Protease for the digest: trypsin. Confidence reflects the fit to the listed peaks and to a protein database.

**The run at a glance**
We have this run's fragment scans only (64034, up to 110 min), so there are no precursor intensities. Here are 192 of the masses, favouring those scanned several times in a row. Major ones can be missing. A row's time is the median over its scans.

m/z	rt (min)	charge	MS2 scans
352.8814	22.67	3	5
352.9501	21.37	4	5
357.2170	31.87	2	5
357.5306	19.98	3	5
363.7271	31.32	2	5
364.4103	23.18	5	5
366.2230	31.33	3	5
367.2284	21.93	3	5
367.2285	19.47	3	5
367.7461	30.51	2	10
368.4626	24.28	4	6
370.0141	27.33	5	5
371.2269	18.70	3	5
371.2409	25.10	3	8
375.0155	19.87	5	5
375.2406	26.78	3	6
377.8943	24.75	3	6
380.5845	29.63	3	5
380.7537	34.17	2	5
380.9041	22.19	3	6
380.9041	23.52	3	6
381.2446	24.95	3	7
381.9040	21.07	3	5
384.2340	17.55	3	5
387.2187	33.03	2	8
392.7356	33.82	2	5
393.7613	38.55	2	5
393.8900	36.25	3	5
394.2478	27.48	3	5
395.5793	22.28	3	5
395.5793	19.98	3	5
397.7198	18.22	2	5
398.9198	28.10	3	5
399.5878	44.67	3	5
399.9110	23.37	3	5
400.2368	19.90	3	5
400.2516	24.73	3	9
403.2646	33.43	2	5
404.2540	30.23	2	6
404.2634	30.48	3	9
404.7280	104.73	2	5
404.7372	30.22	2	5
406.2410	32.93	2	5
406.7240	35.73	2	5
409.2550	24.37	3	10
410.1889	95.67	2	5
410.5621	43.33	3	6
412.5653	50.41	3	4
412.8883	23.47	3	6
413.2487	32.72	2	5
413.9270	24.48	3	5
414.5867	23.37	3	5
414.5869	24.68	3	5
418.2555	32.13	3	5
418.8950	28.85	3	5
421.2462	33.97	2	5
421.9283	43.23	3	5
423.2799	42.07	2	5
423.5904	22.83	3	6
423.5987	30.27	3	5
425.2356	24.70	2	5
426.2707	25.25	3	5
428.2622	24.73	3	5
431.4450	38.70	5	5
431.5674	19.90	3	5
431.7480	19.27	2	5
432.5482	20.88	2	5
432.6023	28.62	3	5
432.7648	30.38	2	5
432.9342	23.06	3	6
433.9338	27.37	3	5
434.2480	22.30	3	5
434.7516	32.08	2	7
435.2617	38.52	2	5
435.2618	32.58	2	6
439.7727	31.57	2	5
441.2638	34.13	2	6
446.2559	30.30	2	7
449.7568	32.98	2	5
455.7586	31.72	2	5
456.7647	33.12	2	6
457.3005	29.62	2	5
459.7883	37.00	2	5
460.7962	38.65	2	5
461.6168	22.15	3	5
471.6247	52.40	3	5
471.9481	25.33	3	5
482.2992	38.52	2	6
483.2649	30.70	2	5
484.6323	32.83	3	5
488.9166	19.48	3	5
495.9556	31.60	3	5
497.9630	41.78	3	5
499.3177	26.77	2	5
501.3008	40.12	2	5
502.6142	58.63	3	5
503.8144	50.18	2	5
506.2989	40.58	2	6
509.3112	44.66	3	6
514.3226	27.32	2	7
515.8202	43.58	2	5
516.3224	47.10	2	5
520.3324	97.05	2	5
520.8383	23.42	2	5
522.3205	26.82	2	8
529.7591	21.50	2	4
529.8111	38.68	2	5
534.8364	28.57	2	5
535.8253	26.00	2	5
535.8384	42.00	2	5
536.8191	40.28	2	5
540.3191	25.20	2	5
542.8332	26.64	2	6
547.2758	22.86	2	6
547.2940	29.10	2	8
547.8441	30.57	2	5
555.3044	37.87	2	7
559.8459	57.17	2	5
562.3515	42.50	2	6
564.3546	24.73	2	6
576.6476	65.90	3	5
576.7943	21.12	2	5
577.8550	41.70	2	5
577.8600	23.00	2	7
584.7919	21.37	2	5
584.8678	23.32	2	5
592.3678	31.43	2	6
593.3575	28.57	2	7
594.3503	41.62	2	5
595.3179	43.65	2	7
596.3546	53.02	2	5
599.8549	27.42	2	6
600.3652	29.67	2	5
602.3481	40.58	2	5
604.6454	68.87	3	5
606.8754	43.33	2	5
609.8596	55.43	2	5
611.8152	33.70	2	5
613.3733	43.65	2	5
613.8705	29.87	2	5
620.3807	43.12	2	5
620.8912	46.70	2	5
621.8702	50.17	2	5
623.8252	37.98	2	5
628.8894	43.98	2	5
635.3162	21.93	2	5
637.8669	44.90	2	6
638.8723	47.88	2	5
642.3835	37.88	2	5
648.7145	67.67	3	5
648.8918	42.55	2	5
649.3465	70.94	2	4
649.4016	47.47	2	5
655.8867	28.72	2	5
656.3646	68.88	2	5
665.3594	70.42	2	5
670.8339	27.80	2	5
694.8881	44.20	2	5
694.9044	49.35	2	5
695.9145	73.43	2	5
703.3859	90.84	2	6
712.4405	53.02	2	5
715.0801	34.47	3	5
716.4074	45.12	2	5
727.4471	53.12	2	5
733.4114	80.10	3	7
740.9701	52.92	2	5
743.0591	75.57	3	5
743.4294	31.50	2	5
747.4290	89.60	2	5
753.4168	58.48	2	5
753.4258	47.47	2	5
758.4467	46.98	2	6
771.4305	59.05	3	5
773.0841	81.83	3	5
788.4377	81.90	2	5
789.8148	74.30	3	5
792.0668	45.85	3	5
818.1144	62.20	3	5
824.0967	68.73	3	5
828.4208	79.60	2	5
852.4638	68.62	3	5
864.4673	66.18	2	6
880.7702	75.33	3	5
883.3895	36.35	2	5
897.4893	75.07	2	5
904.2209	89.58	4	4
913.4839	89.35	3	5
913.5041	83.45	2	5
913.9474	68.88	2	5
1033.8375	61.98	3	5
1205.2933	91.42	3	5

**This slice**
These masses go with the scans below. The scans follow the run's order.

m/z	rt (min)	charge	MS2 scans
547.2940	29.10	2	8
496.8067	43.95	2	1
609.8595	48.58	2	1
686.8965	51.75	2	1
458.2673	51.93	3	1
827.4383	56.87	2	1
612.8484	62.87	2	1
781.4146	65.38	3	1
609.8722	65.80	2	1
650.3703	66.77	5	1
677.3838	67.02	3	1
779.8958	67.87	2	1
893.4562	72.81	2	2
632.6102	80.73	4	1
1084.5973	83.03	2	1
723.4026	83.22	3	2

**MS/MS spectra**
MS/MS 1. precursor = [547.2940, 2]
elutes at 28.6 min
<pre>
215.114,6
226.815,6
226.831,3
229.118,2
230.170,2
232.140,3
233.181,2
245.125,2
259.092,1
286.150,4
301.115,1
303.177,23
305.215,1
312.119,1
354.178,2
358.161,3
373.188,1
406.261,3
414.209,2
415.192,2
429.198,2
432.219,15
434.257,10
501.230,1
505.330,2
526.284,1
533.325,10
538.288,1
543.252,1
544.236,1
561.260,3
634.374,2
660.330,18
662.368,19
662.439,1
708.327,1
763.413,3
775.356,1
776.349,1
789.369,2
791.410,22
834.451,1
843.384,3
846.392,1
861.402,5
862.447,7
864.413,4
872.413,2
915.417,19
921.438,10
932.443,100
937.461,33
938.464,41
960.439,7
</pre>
Marked peaks: 215.114 y2-NH3, 232.140 y2, 286.150 y3-NH3, 303.177 y3, 305.215 cleaved tag, 358.161 int. VEE, 406.261 a1, 414.209 y4-H2O, 415.192 y4-NH3, 429.198 int. VEEA, 432.219 y4, 434.257 b1, 505.330 a2, 533.325 b2, 538.288 precursor-H2O(2+), 543.252 y5-H2O, 544.236 y5-NH3, 561.260 y5, 634.374 a3, 660.330 y6, 662.368 b3, 763.413 a4, 791.410 b4, 834.451 a5, 862.447 b5
Putative IDs:
  [+304.2071]-EVEEAGR	near certain

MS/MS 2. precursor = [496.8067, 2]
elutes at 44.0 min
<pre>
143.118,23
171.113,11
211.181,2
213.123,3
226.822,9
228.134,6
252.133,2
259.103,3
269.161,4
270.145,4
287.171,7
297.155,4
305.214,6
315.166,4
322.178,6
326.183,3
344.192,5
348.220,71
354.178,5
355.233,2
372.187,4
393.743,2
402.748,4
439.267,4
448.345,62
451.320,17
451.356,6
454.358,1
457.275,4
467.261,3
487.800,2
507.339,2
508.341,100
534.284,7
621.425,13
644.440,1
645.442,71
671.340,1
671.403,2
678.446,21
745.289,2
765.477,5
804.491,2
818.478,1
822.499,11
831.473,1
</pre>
Marked peaks: 143.118 a2, 171.113 b2, 228.134 b3, 287.171 a4, 297.155 b4-H2O, 305.214 cleaved tag, 315.166 b4, 344.192 a5, 354.178 b5-H2O, 372.187 b5, 402.748 y6-H2O(2+), 451.320 y1, 467.261 b6-H2O, 487.800 precursor-H2O(2+), 508.341 y2, 621.425 y3, 678.446 y4, 765.477 y5, 804.491 y6-H2O, 822.499 y6
Putative IDs:
  GIGSGLGK[+304.2071]	near certain

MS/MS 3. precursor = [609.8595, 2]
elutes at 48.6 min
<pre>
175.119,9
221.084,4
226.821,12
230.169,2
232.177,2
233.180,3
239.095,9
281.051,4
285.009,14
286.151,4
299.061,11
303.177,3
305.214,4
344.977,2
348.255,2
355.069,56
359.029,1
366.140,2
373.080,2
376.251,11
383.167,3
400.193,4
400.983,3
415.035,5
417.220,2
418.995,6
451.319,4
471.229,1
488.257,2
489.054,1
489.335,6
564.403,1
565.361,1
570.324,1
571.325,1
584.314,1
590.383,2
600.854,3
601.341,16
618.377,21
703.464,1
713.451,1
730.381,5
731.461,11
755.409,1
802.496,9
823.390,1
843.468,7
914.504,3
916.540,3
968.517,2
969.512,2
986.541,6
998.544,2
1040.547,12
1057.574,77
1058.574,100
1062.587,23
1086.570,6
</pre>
Marked peaks: 175.119 y1, 286.151 y2-NH3, 303.177 y2, 305.214 cleaved tag, 348.255 a1, 376.251 b1, 400.193 y3-NH3, 417.220 y3, 471.229 y4-NH3, 488.257 y4, 489.335 b2, 584.314 y5-NH3, 590.383 a3, 600.854 precursor-H2O(2+), 601.341 y5, 618.377 b3, 703.464 a4, 713.451 b4-H2O, 730.381 y6, 731.461 b4, 802.496 b5, 843.468 y7, 916.540 b6
Putative IDs:
  [+304.2071]-AIELANQR	near certain

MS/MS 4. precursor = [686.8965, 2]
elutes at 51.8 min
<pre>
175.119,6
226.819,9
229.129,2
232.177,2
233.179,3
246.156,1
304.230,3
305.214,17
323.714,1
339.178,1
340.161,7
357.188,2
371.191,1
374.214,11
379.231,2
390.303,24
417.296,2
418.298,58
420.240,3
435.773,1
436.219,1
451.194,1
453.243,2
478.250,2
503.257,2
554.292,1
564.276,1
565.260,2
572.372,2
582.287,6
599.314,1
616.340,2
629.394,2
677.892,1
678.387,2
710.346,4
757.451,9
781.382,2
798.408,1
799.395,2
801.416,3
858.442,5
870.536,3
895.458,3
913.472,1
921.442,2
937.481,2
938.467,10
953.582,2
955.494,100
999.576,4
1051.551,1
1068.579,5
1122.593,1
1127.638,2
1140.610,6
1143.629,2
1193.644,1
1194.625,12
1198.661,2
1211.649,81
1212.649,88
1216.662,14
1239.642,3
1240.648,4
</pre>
Marked peaks: 175.119 y1, 229.129 y2-NH3, 246.156 y2, 305.214 cleaved tag, 340.161 int. PGGQ, 357.188 y3-NH3, 371.191 int. QLE, 374.214 y3, 390.303 a1, 418.298 b1, 453.243 int. PGGQL, 478.250 y9(2+), 503.257 y4, 572.372 b3, 582.287 int. PGGQLE, 599.314 y5-NH3, 616.340 y5, 629.394 b4, 677.892 precursor-H2O(2+), 678.387 precursor-NH3(2+), 757.451 b5, 801.416 y7, 858.442 y8, 870.536 b6, 937.481 y9-H2O, 938.467 y9-NH3, 955.494 y9, 999.576 b7, 1127.638 b8
Putative IDs:
  [+304.2071]-LPGGQLEQAR	near certain

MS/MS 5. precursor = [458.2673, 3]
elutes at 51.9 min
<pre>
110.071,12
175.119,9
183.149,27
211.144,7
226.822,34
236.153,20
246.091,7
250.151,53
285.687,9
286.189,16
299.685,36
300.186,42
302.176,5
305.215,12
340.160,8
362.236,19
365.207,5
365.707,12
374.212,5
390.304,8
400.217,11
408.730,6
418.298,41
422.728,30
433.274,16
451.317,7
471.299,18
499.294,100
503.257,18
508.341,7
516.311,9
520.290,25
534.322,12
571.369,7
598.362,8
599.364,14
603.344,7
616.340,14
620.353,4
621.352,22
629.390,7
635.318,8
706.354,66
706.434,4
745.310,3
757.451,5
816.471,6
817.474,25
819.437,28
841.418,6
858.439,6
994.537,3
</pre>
Same neutral mass as scan 4, in a different charge state and at about the same time. The peaks in common include scan 4's b1, b4, b5, y1, y3, y4, y5 and y8.
Marked peaks: 175.119 y1, 305.215 cleaved tag, 374.212 y3, 390.304 a1, 418.298 b1, 503.257 y4, 616.340 y5, 629.390 b4, 757.451 b5, 841.418 y8-NH3, 858.439 y8
Putative IDs:
  [+304.2071]-LPGGQLEQAR	very likely

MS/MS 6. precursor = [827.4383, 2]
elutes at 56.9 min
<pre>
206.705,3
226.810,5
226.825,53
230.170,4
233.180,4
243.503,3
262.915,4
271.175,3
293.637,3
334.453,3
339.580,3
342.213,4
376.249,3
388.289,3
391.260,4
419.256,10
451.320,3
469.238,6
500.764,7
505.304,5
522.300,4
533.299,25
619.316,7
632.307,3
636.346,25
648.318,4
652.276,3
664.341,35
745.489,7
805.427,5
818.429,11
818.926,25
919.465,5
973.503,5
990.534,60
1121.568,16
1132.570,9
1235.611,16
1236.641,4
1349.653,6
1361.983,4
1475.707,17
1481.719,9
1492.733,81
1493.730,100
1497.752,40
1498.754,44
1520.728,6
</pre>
Marked peaks: 271.175 y2-NH3, 342.213 y3-NH3, 391.260 a1, 419.256 b1, 469.238 int. PGTVN, 505.304 a2, 522.300 y4, 533.299 b2, 619.316 y5-NH3, 636.346 y5, 664.341 b3, 818.926 precursor-NH3(2+), 919.465 b6, 973.503 y9-NH3, 990.534 y9, 1121.568 y10, 1132.570 b8, 1235.611 y11, 1349.653 b10-NH3
Putative IDs:
  [+304.2071]-NNMPGTVNYALR	near certain

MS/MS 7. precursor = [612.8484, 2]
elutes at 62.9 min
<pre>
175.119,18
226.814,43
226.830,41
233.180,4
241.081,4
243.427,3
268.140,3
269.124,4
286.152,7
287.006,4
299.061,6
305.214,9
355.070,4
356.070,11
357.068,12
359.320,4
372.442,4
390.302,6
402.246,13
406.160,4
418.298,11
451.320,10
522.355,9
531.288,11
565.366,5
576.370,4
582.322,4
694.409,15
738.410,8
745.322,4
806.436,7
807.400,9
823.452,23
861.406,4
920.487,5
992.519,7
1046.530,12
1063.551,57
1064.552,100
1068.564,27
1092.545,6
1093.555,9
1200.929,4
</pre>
Marked peaks: 175.119 y1, 286.152 y2-NH3, 305.214 cleaved tag, 390.302 a1, 402.246 y3, 406.160 int. FEE, 418.298 b1, 531.288 y4, 565.366 b2, 694.409 b3, 807.400 y6, 823.452 b4
Putative IDs:
  [+304.2071]-LFEEVQR	toss-up

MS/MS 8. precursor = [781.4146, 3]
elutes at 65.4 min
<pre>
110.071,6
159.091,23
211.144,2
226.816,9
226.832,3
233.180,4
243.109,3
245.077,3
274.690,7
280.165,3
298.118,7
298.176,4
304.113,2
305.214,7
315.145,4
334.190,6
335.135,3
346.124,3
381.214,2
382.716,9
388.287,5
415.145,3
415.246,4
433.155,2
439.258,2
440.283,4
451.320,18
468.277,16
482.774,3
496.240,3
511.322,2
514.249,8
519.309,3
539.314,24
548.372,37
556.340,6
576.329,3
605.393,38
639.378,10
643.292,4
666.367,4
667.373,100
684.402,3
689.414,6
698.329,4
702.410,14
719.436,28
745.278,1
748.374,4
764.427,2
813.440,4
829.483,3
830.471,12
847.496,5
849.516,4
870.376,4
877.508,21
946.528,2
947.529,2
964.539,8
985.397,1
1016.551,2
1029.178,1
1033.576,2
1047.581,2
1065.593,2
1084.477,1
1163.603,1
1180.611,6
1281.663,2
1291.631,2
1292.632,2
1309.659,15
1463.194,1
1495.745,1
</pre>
Marked peaks: 159.091 W immonium, 211.144 int. PL, 243.109 int. QN, 245.077 int. DE, 274.690 y2(2+), 280.165 int. PLS-H2O, 298.176 int. PLS, 304.113 int. STD, 305.214 cleaved tag, 315.145 int. WQ, 346.124 int. TDE, 433.155 int. STDE, 440.283 a1, 451.320 y1, 468.277 b1, 511.322 a2, 514.249 int. PLSTD, 539.314 b2, 548.372 y2, 605.393 y3, 639.378 a3, 643.292 int. PLSTDE, 667.373 b3, 702.410 y4-NH3, 719.436 y4, 764.427 b4, 830.471 y5-NH3, 847.496 y5, 849.516 a5, 877.508 b5, 946.528 b6-H2O, 947.529 b6-H2O isotope, 964.539 b6, 1016.551 y6-NH3, 1033.576 y6, 1047.581 b7-H2O, 1065.593 b7, 1180.611 b8, 1281.663 a9, 1292.632 b9-NH3, 1309.659 b9, 1495.745 b10
Putative IDs:
  [+304.2071]-YAQPLSTDEWQNGPK[+304.2071]	near certain

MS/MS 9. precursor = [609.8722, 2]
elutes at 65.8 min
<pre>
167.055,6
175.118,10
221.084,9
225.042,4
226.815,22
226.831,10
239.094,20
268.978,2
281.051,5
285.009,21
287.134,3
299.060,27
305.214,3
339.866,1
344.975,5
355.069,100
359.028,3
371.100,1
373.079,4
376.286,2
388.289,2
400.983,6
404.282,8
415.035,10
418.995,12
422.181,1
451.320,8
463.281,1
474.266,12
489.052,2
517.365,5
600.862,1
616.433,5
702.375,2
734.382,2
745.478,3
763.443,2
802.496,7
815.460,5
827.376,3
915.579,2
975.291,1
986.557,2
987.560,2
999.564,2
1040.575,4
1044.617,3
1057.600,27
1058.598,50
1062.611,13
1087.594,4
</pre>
Marked peaks: 175.118 y1, 287.134 y2-NH3, 305.214 cleaved tag, 376.286 a1, 404.282 b1, 474.266 y4, 517.365 b2, 600.862 precursor-H2O(2+), 616.433 b3, 702.375 y6, 745.478 b4, 802.496 b5, 815.460 y7, 915.579 b6, 1044.617 b7
Putative IDs:
  [+304.2071]-VLVEGLQ[+0.9840]R	very likely

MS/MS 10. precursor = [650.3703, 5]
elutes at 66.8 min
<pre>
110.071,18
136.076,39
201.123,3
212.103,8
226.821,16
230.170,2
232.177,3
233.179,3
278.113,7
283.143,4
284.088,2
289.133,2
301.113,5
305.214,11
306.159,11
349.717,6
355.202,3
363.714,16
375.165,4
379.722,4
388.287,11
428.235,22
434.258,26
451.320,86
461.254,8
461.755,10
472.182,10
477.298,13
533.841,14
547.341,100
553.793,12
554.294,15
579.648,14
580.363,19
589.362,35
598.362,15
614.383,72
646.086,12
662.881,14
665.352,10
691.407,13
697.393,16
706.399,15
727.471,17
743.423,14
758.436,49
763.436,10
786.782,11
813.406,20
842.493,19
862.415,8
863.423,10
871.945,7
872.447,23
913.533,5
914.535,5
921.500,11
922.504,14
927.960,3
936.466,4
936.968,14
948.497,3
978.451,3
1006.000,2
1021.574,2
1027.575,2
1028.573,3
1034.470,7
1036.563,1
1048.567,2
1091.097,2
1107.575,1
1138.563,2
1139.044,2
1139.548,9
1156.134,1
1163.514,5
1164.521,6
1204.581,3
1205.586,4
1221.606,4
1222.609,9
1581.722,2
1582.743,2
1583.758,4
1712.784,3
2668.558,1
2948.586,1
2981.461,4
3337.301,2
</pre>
Marked peaks: 136.076 Y immonium, 305.214 cleaved tag, 451.320 y1, 477.298 b3(2+), 533.841 b4(2+), 580.363 y2, 589.362 b5-H2O(2+), 598.362 b5(2+), 662.881 b6(2+), 691.407 b10(3+), 697.393 b7-H2O(2+), 706.399 b7(2+), 743.423 y3, 786.782 b13(3+), 1048.567 y6
Putative IDs:
  [+304.2071]-SK[+304.2071]ELEESIDK[+304.2071]QSAFYEK[+304.2071]	near certain
Likely also present: [+304.2071]-EIPNYNADLYK[+304.2071], 3+, precursor 650.03. Ions: 547.341 b2, 614.383 y2, 727.471 y3, 758.436 b4, 842.493 y4, 913.533 y5, 921.500 b5, 1027.575 y6, 1221.606 b8

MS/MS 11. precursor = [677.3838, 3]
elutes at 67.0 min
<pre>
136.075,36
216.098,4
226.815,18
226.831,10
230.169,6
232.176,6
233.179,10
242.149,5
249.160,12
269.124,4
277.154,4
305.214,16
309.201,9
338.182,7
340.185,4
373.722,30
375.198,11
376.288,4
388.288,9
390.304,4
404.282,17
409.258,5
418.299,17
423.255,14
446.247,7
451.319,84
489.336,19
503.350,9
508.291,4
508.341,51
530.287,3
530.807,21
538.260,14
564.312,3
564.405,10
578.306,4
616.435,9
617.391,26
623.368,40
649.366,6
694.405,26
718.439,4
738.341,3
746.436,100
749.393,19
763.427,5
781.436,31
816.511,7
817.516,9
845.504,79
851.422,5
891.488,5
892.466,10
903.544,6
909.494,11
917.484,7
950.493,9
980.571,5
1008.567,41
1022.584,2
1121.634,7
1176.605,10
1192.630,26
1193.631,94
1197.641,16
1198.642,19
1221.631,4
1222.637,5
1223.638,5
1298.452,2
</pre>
Marked peaks: 136.075 Y immonium, 216.098 int. QS, 242.149 int. IQ, 249.160 int. YI-CO, 277.154 int. YI, 305.214 cleaved tag, 390.304 a1, 418.299 b1, 446.247 y6-H2O(2+), 451.319 y1, 489.336 b2, 508.341 y2, 617.391 b3, 623.368 y3, 694.405 y4, 718.439 a4, 746.436 b4, 763.427 y5-H2O, 781.436 y5, 845.504 b5, 891.488 y6-H2O, 892.466 y6-NH3, 909.494 y6, 980.571 a6, 1008.567 b6, 1022.584 y7
Putative IDs:
  [+304.2071]-LAQEVYIQSADGK[+304.2071]	near certain
Likely also present: [+304.2071]-VVIAESFER, 2+, precursor 677.39. Ions: 503.350 b2, 538.260 y4, 616.435 b3, 738.341 y6, 816.511 b5, 851.422 y7, 903.544 b6, 950.493 y8

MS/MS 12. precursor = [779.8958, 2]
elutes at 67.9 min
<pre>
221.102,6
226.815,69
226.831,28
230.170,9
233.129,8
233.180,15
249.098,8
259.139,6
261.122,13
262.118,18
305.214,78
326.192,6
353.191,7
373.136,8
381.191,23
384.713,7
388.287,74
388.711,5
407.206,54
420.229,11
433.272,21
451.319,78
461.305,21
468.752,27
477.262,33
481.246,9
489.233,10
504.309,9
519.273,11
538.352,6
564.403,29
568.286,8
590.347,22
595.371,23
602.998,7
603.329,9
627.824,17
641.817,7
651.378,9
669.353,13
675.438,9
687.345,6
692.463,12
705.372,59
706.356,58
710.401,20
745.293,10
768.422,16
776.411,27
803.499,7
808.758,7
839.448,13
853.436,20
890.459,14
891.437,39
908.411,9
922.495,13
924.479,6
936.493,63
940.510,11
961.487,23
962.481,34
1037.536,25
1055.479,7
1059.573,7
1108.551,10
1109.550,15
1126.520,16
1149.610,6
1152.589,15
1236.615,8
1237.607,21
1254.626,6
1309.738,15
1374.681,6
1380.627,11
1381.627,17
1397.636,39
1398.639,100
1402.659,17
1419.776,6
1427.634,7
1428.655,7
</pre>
Marked peaks: 259.139 y2-NH3, 305.214 cleaved tag, 407.206 y3, 433.272 b1, 504.309 b2, 651.378 b3, 706.356 y6, 853.436 b5, 908.411 y8, 924.479 b6, 1055.479 y9, 1126.520 y10, 1152.589 b8
Putative IDs:
  [+304.2071]-QAFSDALDMTR	very likely

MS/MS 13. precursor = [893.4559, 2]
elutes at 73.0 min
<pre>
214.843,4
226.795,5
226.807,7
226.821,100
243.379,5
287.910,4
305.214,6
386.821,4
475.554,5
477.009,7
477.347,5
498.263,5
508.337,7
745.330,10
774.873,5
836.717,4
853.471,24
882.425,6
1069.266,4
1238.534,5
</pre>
Marked peaks: no ion series assigned
Putative IDs: not identified

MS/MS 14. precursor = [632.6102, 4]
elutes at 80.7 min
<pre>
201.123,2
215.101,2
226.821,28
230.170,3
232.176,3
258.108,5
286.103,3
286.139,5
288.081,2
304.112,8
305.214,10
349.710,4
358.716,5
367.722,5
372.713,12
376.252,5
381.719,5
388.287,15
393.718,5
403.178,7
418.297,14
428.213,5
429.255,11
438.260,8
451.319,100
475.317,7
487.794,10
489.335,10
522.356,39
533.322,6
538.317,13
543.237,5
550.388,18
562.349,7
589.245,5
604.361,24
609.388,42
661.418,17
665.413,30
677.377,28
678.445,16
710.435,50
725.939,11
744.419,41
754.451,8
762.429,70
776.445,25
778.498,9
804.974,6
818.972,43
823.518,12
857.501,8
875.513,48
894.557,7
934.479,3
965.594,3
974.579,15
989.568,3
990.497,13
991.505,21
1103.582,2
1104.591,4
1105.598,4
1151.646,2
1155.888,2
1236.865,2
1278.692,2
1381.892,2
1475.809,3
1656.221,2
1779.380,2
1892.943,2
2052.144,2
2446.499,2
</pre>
Marked peaks: 201.123 int. VT, 215.101 int. DV, 258.108 int. ADA, 286.103 int. TSD-H2O, 286.139 int. DVA, 304.112 int. TSD, 305.214 cleaved tag, 403.178 int. VTSD, 418.297 b1, 451.319 y1, 489.335 b2, 522.356 y2, 604.361 b3, 609.388 y3, 710.435 y4, 744.419 b5-H2O, 762.429 b5, 823.518 y5, 857.501 b6-H2O, 875.513 b6, 894.557 y6, 965.594 y7, 974.579 b7, 1151.646 y9
Putative IDs:
  [+304.2071]-IADGTIVTSDVADAAITSAK[+304.2071]	near certain

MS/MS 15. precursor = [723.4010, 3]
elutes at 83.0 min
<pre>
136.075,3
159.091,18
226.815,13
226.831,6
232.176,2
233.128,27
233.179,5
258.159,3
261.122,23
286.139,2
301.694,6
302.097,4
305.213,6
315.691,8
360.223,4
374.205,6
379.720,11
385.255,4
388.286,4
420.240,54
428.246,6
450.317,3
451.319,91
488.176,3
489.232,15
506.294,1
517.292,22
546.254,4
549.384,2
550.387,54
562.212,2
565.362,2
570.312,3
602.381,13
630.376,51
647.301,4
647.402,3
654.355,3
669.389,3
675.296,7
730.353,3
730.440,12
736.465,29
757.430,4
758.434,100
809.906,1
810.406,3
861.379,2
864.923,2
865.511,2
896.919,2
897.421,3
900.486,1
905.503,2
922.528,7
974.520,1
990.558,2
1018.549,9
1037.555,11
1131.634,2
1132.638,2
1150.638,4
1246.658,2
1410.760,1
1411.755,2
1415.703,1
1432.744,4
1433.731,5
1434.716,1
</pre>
Marked peaks: 136.075 Y immonium, 159.091 W immonium, 233.128 int. PY-CO, 261.122 int. PY, 286.139 int. IDG, 302.097 int. DGE, 305.213 cleaved tag, 360.223 y3-NH3(2+), 374.205 int. PYI, 420.240 b1, 451.319 y1, 488.176 int. DGEW, 489.232 int. PYID, 517.292 b2, 546.254 int. PYIDG, 550.387 y2, 602.381 a3, 630.376 b3, 675.296 int. PYIDGE, 730.440 a4, 736.465 y3, 758.434 b4, 865.511 y4, 905.503 y5-NH3, 922.528 y5, 990.558 a6, 1018.549 b6, 1037.555 y6, 1131.634 b7, 1132.638 y7-H2O, 1150.638 y7, 1246.658 b8, 1410.760 y9, 1411.755 y9 isotope, 1415.703 b10-NH3
Putative IDs:
  [+304.2071]-DPIQPYIDGEWVK[+304.2071]	near certain

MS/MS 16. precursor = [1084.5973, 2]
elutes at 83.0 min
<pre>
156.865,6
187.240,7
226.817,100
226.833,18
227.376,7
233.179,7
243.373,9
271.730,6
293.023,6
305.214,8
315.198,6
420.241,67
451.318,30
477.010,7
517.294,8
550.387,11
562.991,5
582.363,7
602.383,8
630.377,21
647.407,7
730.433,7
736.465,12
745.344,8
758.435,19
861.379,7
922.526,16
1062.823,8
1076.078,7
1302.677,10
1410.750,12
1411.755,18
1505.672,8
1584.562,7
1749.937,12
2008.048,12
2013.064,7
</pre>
Same neutral mass as scan 15, at another charge and at about the same time. Recurring here: scan 15's b2, b3, b4, y1, y2, y3, y5 and y9.
Marked peaks: 305.214 cleaved tag, 420.241 b1, 451.318 y1, 517.294 b2, 550.387 y2, 602.383 a3, 630.377 b3, 736.465 y3, 758.435 b4, 922.526 y5, 1076.078 precursor-NH3(2+), 1410.750 y9, 1411.755 y9 isotope
Putative IDs:
  [+304.2071]-DPIQPYIDGEWVK[+304.2071]	near certain

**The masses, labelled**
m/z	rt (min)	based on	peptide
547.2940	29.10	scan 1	[+304.2071]-EVEEAGR
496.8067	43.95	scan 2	GIGSGLGK[+304.2071]
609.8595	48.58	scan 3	[+304.2071]-AIELANQR
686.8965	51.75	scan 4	[+304.2071]-LPGGQLEQAR
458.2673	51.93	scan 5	[+304.2071]-LPGGQLEQAR
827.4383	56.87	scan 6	[+304.2071]-NNMPGTVNYALR
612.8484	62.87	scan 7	[+304.2071]-LFEEVQR (uncertain)
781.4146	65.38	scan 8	[+304.2071]-YAQPLSTDEWQNGPK[+304.2071]
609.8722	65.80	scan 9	[+304.2071]-VLVEGLQ[+0.9840]R
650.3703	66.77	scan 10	[+304.2071]-SK[+304.2071]ELEESIDK[+304.2071]QSAFYEK[+304.2071]
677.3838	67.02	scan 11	[+304.2071]-LAQEVYIQSADGK[+304.2071]
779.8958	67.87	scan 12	[+304.2071]-QAFSDALDMTR
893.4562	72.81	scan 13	unlabelled
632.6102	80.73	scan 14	[+304.2071]-IADGTIVTSDVADAAITSAK[+304.2071]
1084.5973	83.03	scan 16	[+304.2071]-DPIQPYIDGEWVK[+304.2071]
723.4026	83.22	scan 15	[+304.2071]-DPIQPYIDGEWVK[+304.2071]